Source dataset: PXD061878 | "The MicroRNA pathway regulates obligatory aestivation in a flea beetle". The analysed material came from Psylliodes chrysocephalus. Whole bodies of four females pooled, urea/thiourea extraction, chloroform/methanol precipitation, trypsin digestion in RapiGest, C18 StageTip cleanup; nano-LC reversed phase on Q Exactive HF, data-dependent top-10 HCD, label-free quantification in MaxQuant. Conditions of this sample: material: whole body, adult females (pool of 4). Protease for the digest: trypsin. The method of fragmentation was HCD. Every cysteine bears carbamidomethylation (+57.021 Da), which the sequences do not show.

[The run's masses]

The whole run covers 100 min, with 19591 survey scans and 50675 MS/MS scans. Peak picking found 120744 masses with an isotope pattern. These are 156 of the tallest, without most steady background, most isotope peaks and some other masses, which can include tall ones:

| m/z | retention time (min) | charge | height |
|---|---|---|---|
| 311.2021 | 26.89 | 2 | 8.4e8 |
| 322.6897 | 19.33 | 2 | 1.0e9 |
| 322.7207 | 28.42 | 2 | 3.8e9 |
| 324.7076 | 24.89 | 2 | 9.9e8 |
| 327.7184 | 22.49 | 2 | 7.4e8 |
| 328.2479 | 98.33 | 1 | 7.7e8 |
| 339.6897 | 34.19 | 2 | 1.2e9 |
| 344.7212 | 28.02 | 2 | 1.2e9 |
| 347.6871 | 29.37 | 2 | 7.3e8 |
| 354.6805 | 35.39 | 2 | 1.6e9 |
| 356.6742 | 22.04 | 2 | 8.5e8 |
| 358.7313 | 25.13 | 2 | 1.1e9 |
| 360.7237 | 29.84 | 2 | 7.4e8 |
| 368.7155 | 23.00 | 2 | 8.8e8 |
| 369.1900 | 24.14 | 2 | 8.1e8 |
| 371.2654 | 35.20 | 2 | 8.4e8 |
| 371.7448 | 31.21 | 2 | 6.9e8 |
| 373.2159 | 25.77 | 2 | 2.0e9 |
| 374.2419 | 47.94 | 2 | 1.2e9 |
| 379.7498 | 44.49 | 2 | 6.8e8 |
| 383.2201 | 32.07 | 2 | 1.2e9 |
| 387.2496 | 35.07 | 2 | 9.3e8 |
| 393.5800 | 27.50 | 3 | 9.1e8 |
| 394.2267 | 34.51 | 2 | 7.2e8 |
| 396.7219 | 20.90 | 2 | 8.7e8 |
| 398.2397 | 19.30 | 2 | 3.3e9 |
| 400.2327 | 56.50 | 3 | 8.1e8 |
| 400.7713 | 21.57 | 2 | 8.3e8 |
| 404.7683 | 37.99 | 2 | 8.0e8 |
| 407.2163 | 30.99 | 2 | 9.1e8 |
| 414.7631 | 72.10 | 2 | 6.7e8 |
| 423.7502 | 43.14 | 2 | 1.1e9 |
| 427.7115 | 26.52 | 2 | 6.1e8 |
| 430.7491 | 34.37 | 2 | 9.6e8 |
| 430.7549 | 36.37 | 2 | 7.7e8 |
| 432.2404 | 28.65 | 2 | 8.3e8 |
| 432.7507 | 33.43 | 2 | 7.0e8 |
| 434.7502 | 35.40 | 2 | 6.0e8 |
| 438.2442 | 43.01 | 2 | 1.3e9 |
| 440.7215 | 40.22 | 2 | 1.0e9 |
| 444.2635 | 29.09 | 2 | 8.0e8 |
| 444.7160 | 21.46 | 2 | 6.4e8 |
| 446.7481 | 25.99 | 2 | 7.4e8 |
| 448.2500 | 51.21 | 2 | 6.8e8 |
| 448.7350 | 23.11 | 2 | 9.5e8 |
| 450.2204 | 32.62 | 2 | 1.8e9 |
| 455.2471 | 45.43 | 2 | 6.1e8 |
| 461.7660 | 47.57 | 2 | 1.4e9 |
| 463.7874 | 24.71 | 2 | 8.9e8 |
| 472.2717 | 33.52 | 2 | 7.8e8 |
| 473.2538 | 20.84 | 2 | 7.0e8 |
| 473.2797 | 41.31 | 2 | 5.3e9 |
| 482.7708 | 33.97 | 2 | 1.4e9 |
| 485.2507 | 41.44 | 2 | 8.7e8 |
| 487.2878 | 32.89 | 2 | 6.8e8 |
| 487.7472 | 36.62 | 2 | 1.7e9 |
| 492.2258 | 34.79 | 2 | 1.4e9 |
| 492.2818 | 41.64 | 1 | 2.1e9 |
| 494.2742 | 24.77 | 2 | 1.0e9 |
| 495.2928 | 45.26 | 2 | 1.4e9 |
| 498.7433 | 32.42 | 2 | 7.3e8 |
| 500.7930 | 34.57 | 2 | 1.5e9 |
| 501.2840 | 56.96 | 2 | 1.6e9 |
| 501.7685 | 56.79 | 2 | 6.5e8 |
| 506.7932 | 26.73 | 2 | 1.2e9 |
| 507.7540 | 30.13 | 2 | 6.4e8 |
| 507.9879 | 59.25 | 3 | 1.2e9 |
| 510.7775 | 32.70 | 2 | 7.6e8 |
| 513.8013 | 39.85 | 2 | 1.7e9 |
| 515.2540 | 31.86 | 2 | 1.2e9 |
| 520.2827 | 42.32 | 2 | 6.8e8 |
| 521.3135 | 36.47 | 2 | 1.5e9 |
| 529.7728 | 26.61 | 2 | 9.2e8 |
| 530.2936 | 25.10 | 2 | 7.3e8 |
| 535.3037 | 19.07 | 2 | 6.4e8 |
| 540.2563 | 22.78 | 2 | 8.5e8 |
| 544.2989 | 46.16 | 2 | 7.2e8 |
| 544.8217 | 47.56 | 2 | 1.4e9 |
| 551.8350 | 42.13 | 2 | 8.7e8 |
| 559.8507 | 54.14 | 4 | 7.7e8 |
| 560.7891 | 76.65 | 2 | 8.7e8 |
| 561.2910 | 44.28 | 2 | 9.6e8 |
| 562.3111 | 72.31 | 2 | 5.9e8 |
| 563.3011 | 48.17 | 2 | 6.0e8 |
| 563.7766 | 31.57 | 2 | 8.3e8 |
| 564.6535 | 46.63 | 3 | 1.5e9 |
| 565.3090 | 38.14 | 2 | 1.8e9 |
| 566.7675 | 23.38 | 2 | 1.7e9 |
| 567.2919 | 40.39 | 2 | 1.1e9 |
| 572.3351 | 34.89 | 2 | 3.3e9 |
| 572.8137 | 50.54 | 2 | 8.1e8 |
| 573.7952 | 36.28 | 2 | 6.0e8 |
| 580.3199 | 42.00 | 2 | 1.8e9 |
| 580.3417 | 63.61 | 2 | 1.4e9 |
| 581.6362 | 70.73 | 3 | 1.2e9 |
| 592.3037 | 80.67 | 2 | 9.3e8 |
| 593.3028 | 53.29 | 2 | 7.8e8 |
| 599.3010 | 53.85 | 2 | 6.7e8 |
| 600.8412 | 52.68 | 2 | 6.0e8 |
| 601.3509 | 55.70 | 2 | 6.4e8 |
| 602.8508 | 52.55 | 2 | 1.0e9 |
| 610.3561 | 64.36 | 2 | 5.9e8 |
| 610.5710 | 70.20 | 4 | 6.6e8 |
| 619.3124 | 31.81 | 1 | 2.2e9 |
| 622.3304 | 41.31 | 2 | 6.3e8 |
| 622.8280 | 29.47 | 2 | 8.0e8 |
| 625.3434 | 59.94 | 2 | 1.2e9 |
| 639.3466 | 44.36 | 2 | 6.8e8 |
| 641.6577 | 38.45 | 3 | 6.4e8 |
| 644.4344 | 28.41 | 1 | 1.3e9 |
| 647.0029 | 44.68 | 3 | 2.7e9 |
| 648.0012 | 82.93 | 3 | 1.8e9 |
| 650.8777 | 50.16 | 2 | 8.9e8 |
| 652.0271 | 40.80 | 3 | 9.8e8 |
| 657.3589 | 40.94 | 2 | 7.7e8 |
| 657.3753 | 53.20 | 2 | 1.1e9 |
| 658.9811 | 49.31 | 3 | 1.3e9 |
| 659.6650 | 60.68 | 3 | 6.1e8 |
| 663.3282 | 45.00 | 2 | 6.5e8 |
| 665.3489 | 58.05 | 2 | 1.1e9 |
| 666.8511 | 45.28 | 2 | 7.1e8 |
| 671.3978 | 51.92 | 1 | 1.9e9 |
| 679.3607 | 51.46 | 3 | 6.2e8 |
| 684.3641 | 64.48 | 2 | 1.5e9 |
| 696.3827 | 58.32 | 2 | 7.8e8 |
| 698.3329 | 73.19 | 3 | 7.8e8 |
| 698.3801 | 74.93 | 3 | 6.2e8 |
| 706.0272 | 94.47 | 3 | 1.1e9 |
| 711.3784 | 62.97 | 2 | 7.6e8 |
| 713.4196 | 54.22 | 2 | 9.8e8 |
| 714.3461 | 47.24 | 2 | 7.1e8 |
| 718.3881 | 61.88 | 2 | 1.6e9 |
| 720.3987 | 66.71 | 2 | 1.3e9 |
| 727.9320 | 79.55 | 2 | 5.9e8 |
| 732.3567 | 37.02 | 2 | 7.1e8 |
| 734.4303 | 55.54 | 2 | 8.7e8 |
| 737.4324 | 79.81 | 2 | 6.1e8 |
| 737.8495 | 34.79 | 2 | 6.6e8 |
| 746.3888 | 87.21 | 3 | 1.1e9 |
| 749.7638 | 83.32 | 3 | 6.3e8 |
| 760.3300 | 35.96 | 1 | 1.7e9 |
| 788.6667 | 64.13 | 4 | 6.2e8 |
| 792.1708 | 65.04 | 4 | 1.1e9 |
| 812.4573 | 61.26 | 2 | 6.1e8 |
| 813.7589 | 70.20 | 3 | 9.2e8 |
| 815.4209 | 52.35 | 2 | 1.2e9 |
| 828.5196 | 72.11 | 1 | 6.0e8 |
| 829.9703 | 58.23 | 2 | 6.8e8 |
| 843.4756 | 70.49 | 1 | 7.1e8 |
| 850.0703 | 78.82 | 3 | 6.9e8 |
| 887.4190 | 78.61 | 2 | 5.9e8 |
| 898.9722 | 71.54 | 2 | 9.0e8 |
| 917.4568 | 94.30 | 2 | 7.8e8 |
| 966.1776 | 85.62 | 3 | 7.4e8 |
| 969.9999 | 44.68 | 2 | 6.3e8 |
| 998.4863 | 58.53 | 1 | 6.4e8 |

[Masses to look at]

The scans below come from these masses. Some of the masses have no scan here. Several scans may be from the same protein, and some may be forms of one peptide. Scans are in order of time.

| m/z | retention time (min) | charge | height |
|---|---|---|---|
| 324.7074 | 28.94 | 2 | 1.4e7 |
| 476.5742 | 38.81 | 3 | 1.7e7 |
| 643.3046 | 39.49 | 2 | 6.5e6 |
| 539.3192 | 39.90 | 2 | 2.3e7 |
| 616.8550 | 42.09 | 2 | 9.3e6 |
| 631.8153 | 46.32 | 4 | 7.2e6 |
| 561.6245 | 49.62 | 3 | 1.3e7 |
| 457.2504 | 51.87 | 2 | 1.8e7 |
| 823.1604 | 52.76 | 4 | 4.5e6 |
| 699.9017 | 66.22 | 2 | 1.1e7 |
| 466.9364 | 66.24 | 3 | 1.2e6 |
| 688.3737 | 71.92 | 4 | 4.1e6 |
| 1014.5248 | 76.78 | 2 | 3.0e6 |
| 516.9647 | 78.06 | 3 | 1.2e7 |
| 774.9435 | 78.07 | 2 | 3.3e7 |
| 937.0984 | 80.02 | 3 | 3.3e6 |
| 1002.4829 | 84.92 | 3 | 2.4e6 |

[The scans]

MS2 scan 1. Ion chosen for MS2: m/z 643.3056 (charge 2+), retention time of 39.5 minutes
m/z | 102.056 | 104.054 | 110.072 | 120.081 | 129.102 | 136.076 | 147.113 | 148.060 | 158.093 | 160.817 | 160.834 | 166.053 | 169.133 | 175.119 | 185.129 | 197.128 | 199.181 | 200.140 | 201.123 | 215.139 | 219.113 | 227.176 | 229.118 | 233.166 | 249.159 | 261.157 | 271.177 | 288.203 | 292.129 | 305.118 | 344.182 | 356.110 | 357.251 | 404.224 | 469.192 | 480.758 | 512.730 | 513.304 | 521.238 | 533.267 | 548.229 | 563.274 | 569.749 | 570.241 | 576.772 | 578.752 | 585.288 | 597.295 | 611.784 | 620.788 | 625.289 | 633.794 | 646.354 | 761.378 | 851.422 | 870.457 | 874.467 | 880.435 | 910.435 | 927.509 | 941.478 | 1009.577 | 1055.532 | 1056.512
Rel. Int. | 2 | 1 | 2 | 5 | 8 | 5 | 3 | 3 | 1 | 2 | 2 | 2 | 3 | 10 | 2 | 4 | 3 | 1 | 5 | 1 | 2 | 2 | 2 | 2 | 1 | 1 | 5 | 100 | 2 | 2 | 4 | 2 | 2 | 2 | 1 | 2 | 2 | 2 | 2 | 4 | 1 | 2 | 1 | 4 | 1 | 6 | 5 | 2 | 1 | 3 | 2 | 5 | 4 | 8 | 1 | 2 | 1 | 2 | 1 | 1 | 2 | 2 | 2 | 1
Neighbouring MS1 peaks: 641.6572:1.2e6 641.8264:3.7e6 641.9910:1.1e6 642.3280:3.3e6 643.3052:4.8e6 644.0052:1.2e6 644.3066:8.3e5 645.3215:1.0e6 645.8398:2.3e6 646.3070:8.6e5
Peptide call: no peptide assigned

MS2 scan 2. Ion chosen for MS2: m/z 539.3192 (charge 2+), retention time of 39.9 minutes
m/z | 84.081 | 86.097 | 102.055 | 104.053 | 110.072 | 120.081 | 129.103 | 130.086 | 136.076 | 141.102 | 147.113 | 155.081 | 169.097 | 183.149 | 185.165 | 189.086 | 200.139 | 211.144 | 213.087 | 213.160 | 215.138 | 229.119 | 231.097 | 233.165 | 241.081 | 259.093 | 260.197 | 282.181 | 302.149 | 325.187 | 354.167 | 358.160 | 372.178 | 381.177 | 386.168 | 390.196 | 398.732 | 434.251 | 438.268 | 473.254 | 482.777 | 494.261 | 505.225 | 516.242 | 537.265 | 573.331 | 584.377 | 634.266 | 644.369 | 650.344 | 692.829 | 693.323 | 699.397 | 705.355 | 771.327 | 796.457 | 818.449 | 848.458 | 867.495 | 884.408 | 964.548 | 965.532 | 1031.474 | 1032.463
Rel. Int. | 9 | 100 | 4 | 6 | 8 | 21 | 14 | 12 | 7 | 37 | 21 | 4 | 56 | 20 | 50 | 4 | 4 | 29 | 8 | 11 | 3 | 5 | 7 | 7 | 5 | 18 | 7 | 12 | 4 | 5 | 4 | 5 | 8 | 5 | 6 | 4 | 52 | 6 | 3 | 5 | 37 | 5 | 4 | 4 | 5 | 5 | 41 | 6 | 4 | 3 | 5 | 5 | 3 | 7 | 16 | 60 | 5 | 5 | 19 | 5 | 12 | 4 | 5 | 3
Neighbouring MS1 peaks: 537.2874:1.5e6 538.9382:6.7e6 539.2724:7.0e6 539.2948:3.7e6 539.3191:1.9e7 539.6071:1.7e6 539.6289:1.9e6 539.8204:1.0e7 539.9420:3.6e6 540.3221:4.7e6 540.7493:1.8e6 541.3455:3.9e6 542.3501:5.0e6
Peptide call: IPAPDPNILK
Match confidence: firm
From: Uncharacterized protein (PSYICH_LOCUS10083, A0A9P0D2S6)
Ions assigned: 84.081 [Imm-K-NH3]; 86.097 [Imm-L/I]; 129.103 [y_1-H2O]; 130.086 [y_1-NH3]; 141.102 [PA-CO internal]; 147.113 [y_1]; 169.097 [PA internal]; 183.149 [a_2]; 211.144 [b_2]; 213.087 [PD internal]; 260.197 [y_2]; 282.181 [b_3]; 325.187 [PNI internal]; 381.177 [PAPD internal]; 398.732 [y_7++]; 434.251 [y_8++]; 438.268 [PNIL internal]; 482.777 [y_9++]; 494.261 [b_5]; 537.265 [PDPNI internal]; 584.377 [y_5]; 699.397 [y_6]; 705.355 [b_7]; 796.457 [y_7]; 867.495 [y_8]; 964.548 [y_9]
Likely also present: LVEEIFIHEDQDK (3+, m/z 538.94): 213.160 [b_2]; 390.196 [y_3]; 505.225 [y_4]; 634.266 [y_5]; 771.327 [y_6]; 884.408 [y_7]; 1031.474 [y_8]

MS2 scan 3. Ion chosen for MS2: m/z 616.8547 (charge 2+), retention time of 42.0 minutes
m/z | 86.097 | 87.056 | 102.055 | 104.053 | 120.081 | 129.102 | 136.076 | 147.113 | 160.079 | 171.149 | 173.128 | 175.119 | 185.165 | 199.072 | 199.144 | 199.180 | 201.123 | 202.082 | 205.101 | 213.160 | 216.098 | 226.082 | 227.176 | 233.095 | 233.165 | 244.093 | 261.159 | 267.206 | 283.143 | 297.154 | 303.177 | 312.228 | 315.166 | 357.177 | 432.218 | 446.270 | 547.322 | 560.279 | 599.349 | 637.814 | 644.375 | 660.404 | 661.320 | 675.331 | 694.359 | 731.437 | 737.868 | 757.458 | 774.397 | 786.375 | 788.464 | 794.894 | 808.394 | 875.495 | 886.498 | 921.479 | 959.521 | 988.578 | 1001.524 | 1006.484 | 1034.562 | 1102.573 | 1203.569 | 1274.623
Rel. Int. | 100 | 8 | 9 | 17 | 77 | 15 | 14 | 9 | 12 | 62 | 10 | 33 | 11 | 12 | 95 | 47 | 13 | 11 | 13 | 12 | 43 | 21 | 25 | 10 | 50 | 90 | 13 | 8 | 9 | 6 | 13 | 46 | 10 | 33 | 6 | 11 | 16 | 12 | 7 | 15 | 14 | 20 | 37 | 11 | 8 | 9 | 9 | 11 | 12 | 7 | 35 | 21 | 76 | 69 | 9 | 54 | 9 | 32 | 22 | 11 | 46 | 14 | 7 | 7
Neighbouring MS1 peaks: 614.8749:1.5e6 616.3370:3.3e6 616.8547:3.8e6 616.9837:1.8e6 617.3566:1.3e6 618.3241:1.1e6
Peptide call: VVILFTQEQR
Match confidence: firm
From: FAS1 domain-containing protein (PSYICH_LOCUS11310, A0A9P0D619)
Ions assigned: 86.097 [Imm-L/I]; 102.055 [Imm-E]; 120.081 [Imm-F]; 171.149 [a_2]; 175.119 [y_1]; 185.165 [VI-CO internal]; 199.144 [b_2]; 199.180 [IL-CO internal]; 213.160 [VI internal]; 227.176 [IL internal]; 233.165 [LF-CO internal]; 261.159 [LF internal]; 303.177 [y_2]; 312.228 [b_3]; 432.218 [y_3]; 560.279 [y_4]; 661.320 [y_5]; 808.394 [y_6]; 921.479 [y_7]; 1034.562 [y_8]
Likely also present: NELSGALTGLTR (2+, m/z 616.33): 244.093 [b_2]; 357.177 [b_3]; 446.270 [y_4]; 547.322 [y_5]; 660.404 [y_6]; 731.437 [y_7]; 788.464 [y_8]; 875.495 [y_9]; 988.578 [y_10]

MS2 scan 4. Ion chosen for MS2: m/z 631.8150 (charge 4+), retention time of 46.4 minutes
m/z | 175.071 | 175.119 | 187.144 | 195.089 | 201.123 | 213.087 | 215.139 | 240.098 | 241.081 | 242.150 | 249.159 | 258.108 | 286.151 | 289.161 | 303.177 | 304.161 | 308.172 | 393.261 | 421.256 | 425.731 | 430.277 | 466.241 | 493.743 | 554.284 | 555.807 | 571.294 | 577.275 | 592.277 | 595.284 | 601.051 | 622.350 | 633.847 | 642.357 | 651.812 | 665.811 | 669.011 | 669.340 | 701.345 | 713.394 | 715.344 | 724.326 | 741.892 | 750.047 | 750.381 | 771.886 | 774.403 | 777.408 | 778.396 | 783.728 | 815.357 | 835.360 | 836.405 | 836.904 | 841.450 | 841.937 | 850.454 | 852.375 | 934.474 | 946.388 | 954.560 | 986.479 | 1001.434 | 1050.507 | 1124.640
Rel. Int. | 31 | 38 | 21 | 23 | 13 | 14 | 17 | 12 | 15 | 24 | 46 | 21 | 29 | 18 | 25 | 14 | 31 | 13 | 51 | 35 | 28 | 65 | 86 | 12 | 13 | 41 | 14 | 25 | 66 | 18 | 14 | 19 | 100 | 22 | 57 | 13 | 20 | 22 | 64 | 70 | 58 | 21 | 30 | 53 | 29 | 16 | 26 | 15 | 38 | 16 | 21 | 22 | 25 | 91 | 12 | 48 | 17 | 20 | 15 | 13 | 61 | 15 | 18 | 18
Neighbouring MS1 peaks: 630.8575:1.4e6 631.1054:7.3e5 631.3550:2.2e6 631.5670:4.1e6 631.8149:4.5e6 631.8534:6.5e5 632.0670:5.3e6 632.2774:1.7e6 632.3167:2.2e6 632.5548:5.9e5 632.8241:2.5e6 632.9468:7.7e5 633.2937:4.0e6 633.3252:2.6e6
Peptide call: SSTGSVHWQASEGVFLHAPDLAAR at M+1
Match confidence: firm
From: MIR domain-containing protein (PSYICH_LOCUS5639, A0A9P0CV14)
Ions assigned: 175.071 [b_2]; 175.119 [y_1]; 258.108 [b_3-H2O]; 425.731 [y_8++]; 430.277 [y_4]; 555.807 [y_10++]; 633.847 [y_12++]; 642.357 [y_6]; 669.011 [y_18+++]; 669.340 [y_18+++ iso1]; 713.394 [y_7]; 741.892 [y_14++]; 750.047 [y_21+++]; 750.381 [y_21+++ iso1]; 777.408 [y_15++]; 850.454 [y_8]; 934.474 [y_17++]

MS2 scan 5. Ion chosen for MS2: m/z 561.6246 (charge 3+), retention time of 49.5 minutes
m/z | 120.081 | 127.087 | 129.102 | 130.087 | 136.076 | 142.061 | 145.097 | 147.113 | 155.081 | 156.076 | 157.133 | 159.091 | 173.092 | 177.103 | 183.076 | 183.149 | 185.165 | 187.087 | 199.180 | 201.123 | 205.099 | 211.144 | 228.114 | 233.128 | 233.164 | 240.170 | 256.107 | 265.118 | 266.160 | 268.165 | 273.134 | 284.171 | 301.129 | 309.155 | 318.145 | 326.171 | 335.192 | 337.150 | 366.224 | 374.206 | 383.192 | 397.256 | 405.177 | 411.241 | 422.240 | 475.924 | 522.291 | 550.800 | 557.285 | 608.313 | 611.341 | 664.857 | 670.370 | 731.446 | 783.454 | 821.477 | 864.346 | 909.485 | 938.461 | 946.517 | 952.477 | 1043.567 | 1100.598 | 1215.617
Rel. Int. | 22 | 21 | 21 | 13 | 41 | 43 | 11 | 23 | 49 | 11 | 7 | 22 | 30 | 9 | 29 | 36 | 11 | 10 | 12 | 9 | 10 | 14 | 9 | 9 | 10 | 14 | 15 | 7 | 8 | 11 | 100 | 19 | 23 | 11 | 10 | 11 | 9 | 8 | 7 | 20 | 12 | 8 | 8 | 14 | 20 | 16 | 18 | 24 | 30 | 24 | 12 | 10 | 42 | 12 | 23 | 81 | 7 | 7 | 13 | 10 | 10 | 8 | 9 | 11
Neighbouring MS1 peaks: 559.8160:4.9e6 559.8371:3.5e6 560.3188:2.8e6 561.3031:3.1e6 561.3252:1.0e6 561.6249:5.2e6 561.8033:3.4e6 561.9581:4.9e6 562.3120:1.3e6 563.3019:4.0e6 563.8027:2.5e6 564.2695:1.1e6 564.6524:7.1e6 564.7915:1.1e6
Peptide call: EAGPIDGPYLLCLHK
Match confidence: firm
From: Uncharacterized protein (PSYICH_LOCUS10083, A0A9P0D2S6)
Ions assigned: 129.102 [y_1-H2O]; 130.087 [y_1-NH3]; 136.076 [Imm-Y]; 147.113 [y_1]; 173.092 [a_2]; 183.076 [b_2-H2O]; 266.160 [y_2-H2O]; 268.165 [GPI internal]; 284.171 [y_2]; 318.145 [GPY internal]; 326.171 [PID internal]; 337.150 [b_4-H2O]; 374.206 [PYL internal]; 383.192 [GPID internal]; 397.256 [y_3]; 475.924 [y_12+++]; 522.291 [y_8++]; 550.800 [y_9++]; 557.285 [y_4]; 608.313 [y_10++]; 664.857 [y_11++]; 670.370 [y_5]; 783.454 [y_6]; 946.517 [y_7]; 1043.567 [y_8]; 1100.598 [y_9]; 1215.617 [y_10]

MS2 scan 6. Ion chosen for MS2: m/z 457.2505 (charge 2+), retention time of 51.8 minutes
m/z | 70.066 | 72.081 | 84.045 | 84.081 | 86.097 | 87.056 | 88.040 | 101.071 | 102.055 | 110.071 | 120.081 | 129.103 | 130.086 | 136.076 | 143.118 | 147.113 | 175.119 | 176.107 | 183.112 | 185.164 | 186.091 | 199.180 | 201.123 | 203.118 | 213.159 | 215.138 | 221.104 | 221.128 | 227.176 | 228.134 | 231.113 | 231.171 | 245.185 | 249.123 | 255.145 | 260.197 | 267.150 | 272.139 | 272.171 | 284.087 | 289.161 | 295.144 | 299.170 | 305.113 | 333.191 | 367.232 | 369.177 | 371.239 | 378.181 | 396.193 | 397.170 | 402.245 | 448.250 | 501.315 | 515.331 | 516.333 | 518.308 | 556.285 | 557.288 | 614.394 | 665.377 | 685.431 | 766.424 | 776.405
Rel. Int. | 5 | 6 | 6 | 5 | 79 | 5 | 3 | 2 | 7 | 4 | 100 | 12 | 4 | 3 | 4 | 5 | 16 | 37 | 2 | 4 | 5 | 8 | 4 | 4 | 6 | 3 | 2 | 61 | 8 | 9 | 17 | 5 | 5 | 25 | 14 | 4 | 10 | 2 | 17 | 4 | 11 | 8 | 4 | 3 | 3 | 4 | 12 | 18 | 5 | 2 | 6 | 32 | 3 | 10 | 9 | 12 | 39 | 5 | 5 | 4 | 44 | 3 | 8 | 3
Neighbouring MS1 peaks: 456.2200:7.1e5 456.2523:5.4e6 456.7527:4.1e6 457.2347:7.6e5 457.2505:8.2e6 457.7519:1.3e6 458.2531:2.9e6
Peptide call: FTFFVPR
Match confidence: firm
From: FAS1 domain-containing protein (PSYICH_LOCUS11310, A0A9P0D619)
Ions assigned: 70.066 [Imm-P]; 72.081 [Imm-V]; 120.081 [Imm-F]; 175.119 [y_1]; 221.128 [a_2]; 231.113 [b_2-H2O]; 249.123 [b_2]; 255.145 [y_2-NH3]; 267.150 [FF-CO internal]; 272.171 [y_2]; 295.144 [FF internal]; 333.191 [y_5++]; 371.239 [y_3]; 378.181 [b_3-H2O]; 396.193 [b_3]; 518.308 [y_4]; 665.377 [y_5]; 766.424 [y_6]

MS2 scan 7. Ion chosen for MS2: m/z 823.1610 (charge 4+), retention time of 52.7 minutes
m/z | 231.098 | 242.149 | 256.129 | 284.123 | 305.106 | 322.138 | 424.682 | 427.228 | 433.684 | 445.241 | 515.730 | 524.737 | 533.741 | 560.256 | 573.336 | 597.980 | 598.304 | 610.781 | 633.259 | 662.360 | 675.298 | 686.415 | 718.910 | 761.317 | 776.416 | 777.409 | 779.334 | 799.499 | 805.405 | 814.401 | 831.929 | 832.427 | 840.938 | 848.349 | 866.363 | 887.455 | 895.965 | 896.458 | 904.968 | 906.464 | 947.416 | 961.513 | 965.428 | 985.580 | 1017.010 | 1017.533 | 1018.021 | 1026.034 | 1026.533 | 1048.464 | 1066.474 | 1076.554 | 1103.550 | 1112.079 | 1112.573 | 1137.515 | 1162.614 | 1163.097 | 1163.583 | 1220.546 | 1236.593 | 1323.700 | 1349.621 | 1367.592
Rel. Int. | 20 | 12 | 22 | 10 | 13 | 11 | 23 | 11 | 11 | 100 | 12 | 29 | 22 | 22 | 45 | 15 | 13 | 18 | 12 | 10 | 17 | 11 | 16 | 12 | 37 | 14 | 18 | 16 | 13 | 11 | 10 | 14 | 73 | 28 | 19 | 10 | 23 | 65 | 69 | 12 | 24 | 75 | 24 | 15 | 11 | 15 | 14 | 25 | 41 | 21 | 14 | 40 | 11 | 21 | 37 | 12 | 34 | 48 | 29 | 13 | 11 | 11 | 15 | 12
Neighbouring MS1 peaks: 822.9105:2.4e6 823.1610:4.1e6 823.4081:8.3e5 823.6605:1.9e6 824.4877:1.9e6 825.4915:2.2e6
Peptide call: YGTGSGQQSVTATELQEDINSHWLIKPGSGK at M+1
Match confidence: firm
From: MIR domain-containing protein (PSYICH_LOCUS5639, A0A9P0CV14)
Ions assigned: 231.098 [TE internal]; 242.149 [LQ internal]; 322.138 [b_3]; 427.228 [y_5-H2O]; 445.241 [y_5]; 573.336 [y_6]; 633.259 [b_7-H2O]; 662.360 [y_12++]; 686.415 [y_7]; 718.910 [y_13++]; 761.317 [b_8-H2O]; 776.416 [y_14++]; 779.334 [b_8]; 799.499 [y_8]; 831.929 [y_15-H2O++]; 832.427 [y_15-NH3++]; 840.938 [y_15++]; 848.349 [b_9-H2O]; 866.363 [b_9]; 895.965 [y_16-H2O++]; 896.458 [y_16-NH3++]; 904.968 [y_16++]; 947.416 [b_10-H2O]; 961.513 [y_17++]; 965.428 [b_10]; 985.580 [y_9]; 1017.010 [y_18-H2O++]; 1017.533 [y_18-NH3++]; 1026.034 [y_18++]; 1026.533 [y_18++ iso1]; 1048.464 [b_11-H2O]; 1066.474 [b_11]; 1076.554 [y_19++]; 1103.550 [y_20-NH3++]; 1112.079 [y_20++]; 1112.573 [y_20++ iso1]; 1137.515 [b_12]; 1162.614 [y_21++]; 1220.546 [b_13-H2O]; 1323.700 [y_12]; 1367.592 [b_14]

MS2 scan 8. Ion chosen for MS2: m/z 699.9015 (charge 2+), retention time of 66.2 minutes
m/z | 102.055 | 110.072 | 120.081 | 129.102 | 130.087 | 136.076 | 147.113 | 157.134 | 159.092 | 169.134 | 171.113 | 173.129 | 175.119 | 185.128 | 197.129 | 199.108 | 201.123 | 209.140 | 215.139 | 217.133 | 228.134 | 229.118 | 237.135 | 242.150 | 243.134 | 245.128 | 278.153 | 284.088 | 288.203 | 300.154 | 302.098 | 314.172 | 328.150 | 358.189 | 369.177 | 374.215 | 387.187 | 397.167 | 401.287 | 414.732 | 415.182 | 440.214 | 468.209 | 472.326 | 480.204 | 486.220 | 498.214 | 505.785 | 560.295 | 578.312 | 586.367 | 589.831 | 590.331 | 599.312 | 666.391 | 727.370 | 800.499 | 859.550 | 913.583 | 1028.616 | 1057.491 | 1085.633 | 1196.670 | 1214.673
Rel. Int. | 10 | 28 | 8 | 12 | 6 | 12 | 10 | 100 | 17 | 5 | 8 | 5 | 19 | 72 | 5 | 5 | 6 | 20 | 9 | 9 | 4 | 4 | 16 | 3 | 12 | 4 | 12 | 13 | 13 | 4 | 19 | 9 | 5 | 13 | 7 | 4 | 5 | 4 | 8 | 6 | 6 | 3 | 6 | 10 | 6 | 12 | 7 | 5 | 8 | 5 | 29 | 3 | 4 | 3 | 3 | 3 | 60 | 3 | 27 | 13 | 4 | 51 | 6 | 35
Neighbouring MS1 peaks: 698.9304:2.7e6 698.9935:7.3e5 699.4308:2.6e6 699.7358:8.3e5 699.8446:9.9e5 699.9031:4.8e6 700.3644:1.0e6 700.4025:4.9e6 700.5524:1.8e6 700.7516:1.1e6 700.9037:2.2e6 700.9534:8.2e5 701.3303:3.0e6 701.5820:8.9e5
Peptide call: ALEGDLTLNAILR
Match confidence: firm
From: FAS1 domain-containing protein (PSYICH_LOCUS11310, A0A9P0D619)
Ions assigned: 102.055 [Imm-E]; 157.134 [a_2]; 175.119 [y_1]; 185.128 [b_2]; 197.129 [LT-H2O internal]; 201.123 [DL-CO internal]; 215.139 [LT internal]; 228.134 [LN internal]; 229.118 [DL internal]; 243.134 [LE internal]; 284.088 [EGD-H2O internal]; 288.203 [y_2]; 300.154 [LEG internal]; 302.098 [EGD internal]; 314.172 [b_3]; 387.187 [GDLT internal]; 401.287 [y_3]; 415.182 [LEGD internal]; 468.209 [b_5-H2O]; 472.326 [y_4]; 486.220 [b_5]; 586.367 [y_5]; 800.499 [y_7]; 913.583 [y_8]; 1028.616 [y_9]; 1085.633 [y_10]; 1196.670 [y_11-H2O]; 1214.673 [y_11]

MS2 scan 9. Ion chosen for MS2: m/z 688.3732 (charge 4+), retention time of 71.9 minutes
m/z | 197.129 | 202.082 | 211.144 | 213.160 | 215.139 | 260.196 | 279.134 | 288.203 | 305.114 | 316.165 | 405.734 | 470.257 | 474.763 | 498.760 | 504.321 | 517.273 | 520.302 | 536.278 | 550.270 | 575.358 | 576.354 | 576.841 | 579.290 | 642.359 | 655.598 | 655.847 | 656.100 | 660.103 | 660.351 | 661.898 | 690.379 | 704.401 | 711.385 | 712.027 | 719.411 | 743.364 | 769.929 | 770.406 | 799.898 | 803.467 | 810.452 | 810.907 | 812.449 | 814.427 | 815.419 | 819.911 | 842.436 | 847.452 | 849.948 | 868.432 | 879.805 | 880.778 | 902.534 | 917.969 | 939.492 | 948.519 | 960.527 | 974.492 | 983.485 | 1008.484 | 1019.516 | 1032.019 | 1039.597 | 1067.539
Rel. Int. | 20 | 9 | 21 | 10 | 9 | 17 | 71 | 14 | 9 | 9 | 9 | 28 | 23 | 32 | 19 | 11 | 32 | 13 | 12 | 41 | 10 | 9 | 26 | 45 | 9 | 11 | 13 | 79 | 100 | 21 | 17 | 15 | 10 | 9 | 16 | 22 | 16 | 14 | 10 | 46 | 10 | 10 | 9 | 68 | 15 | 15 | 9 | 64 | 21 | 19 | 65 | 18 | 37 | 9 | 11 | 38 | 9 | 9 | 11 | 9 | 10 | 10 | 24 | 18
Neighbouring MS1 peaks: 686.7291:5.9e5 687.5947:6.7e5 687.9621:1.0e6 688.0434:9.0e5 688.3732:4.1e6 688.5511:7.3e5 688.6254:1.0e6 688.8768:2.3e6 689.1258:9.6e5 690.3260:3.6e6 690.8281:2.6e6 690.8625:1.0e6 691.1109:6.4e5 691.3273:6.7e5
Peptide call: IPVFRPNVECTN[Deamidated]GIIHVIDAPFLK
Match confidence: firm
From: FAS1 domain-containing protein (PSYICH_LOCUS11310, A0A9P0D619)
Ions assigned: 197.129 [PV internal]; 211.144 [b_2]; 213.160 [VI internal]; 260.196 [y_2]; 316.165 [APF internal]; 504.321 [y_4]; 520.302 [y_9++]; 575.358 [y_5]; 576.841 [y_10++]; 660.103 [y_23++++]; 660.351 [y_23++++ iso1]; 661.898 [y_12++]; 690.379 [y_6]; 719.411 [y_13++]; 743.364 [b_13++]; 769.929 [y_14++]; 799.898 [b_14++]; 803.467 [y_7]; 814.427 [y_21+++]; 847.452 [y_22+++]; 849.948 [y_15++]; 879.805 [y_23+++]; 902.534 [y_8]; 974.492 [b_17++]; 1039.597 [y_9]

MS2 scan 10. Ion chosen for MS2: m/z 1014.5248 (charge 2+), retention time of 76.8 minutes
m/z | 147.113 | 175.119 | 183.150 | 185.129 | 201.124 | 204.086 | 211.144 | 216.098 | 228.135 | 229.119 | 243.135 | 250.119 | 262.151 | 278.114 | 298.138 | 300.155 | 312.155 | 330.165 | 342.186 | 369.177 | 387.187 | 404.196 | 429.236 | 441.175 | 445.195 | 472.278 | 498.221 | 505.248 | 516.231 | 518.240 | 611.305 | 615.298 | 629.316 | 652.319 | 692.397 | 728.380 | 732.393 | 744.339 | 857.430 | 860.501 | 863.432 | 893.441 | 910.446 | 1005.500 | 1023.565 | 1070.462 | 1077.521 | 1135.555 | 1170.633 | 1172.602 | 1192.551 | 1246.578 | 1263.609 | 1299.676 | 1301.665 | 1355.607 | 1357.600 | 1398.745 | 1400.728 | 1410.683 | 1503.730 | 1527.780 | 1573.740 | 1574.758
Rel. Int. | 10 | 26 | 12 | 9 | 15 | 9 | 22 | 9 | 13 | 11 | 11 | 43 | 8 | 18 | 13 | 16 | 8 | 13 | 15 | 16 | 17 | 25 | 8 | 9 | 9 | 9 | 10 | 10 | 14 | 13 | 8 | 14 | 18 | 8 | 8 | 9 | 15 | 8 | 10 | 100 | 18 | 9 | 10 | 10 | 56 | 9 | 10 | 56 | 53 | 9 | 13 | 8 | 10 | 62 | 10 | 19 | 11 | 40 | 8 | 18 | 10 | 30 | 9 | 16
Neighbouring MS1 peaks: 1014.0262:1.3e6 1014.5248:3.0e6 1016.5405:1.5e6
Peptide call: IADSLEVEFYPAGAYIIR at M+1
Match confidence: firm
From: cGMP-dependent protein kinase (PSYICH_LOCUS9555, A0A9P0D1Y8)
Ions assigned: 175.119 [y_1]; 185.129 [b_2]; 201.124 [SL internal]; 229.119 [EV internal]; 243.135 [LE internal]; 300.155 [b_3]; 312.155 [SLE-H2O internal]; 330.165 [SLE internal]; 369.177 [b_4-H2O]; 387.187 [b_4]; 429.236 [SLEV internal]; 445.195 [DSLE internal]; 611.305 [b_6-H2O]; 629.316 [b_6]; 728.380 [b_7]; 857.430 [b_8]; 860.501 [y_8]; 1023.565 [y_9]; 1170.633 [y_10]; 1299.676 [y_11]; 1398.745 [y_12]; 1527.780 [y_13]

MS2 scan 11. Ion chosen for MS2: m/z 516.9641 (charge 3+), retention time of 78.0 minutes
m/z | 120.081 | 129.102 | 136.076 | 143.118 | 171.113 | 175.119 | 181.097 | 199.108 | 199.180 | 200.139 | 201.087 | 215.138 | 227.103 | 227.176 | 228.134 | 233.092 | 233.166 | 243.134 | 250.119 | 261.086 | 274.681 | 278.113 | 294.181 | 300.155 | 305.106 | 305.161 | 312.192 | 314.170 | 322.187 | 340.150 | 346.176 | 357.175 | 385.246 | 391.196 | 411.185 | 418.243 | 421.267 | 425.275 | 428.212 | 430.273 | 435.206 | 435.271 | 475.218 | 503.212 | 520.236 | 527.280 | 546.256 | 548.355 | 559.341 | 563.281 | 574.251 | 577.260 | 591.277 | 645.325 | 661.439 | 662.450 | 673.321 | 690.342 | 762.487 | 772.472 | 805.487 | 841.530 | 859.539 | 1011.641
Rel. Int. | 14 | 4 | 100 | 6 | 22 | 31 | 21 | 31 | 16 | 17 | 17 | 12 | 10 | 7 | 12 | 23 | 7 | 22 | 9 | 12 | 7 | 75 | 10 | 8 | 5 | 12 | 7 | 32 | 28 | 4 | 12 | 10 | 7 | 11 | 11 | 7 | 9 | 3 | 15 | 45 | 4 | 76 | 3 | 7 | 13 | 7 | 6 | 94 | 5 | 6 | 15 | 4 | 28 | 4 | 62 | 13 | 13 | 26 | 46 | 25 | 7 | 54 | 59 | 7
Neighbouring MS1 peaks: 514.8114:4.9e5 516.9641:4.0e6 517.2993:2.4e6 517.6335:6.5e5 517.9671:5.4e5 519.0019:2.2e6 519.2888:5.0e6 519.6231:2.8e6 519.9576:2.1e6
Peptide call: YNIEAVPTLILFR
Match confidence: firm
From: Glutaredoxin 3 (PSYICH_LOCUS1721, A0A9P0CLJ3)
Ions assigned: 120.081 [Imm-F]; 136.076 [Imm-Y]; 143.118 [AV-CO internal]; 171.113 [AV internal]; 175.119 [y_1]; 181.097 [PT-H2O internal]; 199.108 [PT internal]; 199.180 [LI-CO internal]; 200.139 [NI-CO internal]; 201.087 [EA internal]; 215.138 [TL internal]; 227.176 [LI internal]; 228.134 [NI internal]; 243.134 [IE internal]; 250.119 [a_2]; 261.086 [b_2-NH3]; 274.681 [y_4++]; 278.113 [b_2]; 294.181 [PTL-H2O internal]; 300.155 [EAV internal]; 305.161 [y_2-NH3]; 312.192 [PTL internal]; 314.170 [IEA internal]; 322.187 [y_2]; 357.175 [NIE internal]; 391.196 [b_3]; 418.243 [y_3-NH3]; 421.267 [y_7-H2O++]; 425.275 [PTLI internal]; 428.212 [NIEA internal]; 430.273 [y_7++]; 435.271 [y_3]; 503.212 [b_4-NH3]; 520.236 [b_4]; 548.355 [y_4]; 563.281 [a_5]; 574.251 [b_5-NH3]; 591.277 [b_5]; 661.439 [y_5]; 673.321 [b_6-NH3]; 690.342 [b_6]; 762.487 [y_6]; 841.530 [y_7-H2O]; 859.539 [y_7]; 1011.641 [y_9-H2O]

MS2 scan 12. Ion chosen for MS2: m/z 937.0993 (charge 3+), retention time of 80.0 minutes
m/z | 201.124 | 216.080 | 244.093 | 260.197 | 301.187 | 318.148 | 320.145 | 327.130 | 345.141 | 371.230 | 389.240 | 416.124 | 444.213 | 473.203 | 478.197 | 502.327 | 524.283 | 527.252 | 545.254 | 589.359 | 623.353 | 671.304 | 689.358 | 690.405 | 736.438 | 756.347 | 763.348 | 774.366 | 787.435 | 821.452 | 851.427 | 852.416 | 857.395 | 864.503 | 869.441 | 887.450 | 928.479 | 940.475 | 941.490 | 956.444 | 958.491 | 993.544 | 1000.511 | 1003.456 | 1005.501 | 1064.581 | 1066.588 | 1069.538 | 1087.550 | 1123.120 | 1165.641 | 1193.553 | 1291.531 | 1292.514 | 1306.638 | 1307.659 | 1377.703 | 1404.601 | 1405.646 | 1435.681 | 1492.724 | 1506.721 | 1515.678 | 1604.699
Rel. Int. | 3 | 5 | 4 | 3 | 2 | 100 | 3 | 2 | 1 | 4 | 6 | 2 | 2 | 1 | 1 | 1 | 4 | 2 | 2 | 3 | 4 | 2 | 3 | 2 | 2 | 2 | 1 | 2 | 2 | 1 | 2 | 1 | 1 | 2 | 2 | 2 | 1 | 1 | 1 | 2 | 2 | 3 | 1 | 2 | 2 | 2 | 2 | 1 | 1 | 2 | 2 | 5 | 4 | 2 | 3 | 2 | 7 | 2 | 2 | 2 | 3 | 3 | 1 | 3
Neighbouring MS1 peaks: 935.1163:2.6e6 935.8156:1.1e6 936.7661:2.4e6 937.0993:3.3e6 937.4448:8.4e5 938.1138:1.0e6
Peptide call: unassigned

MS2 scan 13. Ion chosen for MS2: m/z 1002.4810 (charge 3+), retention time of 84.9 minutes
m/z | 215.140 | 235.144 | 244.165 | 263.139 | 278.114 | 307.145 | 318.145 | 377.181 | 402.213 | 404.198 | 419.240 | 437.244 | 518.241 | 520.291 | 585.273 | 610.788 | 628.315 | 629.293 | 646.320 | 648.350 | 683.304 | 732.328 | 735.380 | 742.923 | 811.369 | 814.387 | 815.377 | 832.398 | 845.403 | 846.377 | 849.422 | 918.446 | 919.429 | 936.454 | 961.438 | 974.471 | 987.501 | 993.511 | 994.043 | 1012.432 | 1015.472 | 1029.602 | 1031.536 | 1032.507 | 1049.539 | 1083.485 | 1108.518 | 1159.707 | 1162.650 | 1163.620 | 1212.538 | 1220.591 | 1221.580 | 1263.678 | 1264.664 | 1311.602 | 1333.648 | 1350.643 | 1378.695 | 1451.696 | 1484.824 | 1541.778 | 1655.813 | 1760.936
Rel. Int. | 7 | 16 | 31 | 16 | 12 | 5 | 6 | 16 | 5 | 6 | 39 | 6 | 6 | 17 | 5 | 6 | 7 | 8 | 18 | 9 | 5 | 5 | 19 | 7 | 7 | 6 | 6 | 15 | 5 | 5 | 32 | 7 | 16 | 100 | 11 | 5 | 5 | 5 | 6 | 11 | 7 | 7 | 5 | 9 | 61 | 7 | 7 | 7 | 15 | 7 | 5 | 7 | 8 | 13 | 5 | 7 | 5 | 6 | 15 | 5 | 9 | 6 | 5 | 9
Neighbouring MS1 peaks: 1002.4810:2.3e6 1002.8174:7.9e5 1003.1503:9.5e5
Peptide call: VYNPTAWEFLENYDTLISNSQTPFR
Match confidence: firm
From: FAS1 domain-containing protein (PSYICH_LOCUS11310, A0A9P0D619)
Ions assigned: 215.140 [TL internal]; 235.144 [a_2]; 263.139 [b_2]; 278.114 [YN internal]; 377.181 [b_3]; 402.213 [y_3-NH3]; 419.240 [y_3]; 520.291 [y_4]; 628.315 [b_6-H2O]; 629.293 [b_6-NH3]; 646.320 [b_6]; 648.350 [y_5]; 735.380 [y_6]; 814.387 [b_7-H2O]; 815.377 [b_7-NH3]; 832.398 [b_7]; 849.422 [y_7]; 918.446 [y_8-H2O]; 919.429 [y_8-NH3]; 936.454 [y_8]; 961.438 [b_8]; 1031.536 [y_9-H2O]; 1032.507 [y_9-NH3]; 1049.539 [y_9]; 1108.518 [b_9]; 1221.580 [b_10]; 1263.678 [y_11]; 1350.643 [b_11]; 1378.695 [y_12]; 1541.778 [y_13]; 1655.813 [y_14]

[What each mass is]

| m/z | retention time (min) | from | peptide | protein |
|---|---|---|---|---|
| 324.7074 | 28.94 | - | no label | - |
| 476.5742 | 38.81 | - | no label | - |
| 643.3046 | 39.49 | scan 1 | no label | - |
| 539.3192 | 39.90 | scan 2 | IPAPDPNILK | Uncharacterized protein (A0A9P0D2S6) |
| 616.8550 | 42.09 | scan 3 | VVILFTQEQR | FAS1 domain-containing protein (A0A9P0D619) |
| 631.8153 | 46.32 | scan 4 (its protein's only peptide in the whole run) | SSTGSVHWQASEGVFLHAPDLAAR at M+1 | MIR domain-containing protein (A0A9P0CV14) (rests on one peptide) |
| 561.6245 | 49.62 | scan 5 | EAGPIDGPYLLCLHK | Uncharacterized protein (A0A9P0D2S6) |
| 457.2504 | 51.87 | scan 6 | FTFFVPR | FAS1 domain-containing protein (A0A9P0D619) |
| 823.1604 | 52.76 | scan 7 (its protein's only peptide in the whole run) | YGTGSGQQSVTATELQEDINSHWLIKPGSGK at M+1 | MIR domain-containing protein (A0A9P0CV14) (rests on one peptide) |
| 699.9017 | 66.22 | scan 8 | ALEGDLTLNAILR | FAS1 domain-containing protein (A0A9P0D619) |
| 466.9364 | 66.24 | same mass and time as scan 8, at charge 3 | ALEGDLTLNAILR | FAS1 domain-containing protein (A0A9P0D619) |
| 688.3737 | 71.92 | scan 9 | IPVFRPNVECTN[Deamidated]GIIHVIDAPFLK | FAS1 domain-containing protein (A0A9P0D619) |
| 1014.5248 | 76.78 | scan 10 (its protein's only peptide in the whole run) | IADSLEVEFYPAGAYIIR at M+1 | cGMP-dependent protein kinase (A0A9P0D1Y8) (rests on one peptide) |
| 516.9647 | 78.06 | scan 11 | YNIEAVPTLILFR | Glutaredoxin 3 (A0A9P0CLJ3) |
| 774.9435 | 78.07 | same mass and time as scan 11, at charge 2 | YNIEAVPTLILFR | Glutaredoxin 3 (A0A9P0CLJ3) |
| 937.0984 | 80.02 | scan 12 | no label | - |
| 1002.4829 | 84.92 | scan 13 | VYNPTAWEFLENYDTLISNSQTPFR | FAS1 domain-containing protein (A0A9P0D619) |

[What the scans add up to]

- Scans 2 and 5: 2 peptides of Uncharacterized protein (PSYICH_LOCUS10083, A0A9P0D2S6). These scans cover residues 66-80 and 142-151 of its 151 residues.
- Scans 3, 6, 8, 9 and 13: 5 peptides of FAS1 domain-containing protein (PSYICH_LOCUS11310, A0A9P0D619). These scans cover residues 21-45, 124-133, 280-292, 419-425 and 529-552 of its 579 residues.
- Scans 4 and 7: 2 peptides of MIR domain-containing protein (PSYICH_LOCUS5639, A0A9P0CV14). These scans cover residues 55-85 and 188-211 of its 220 residues.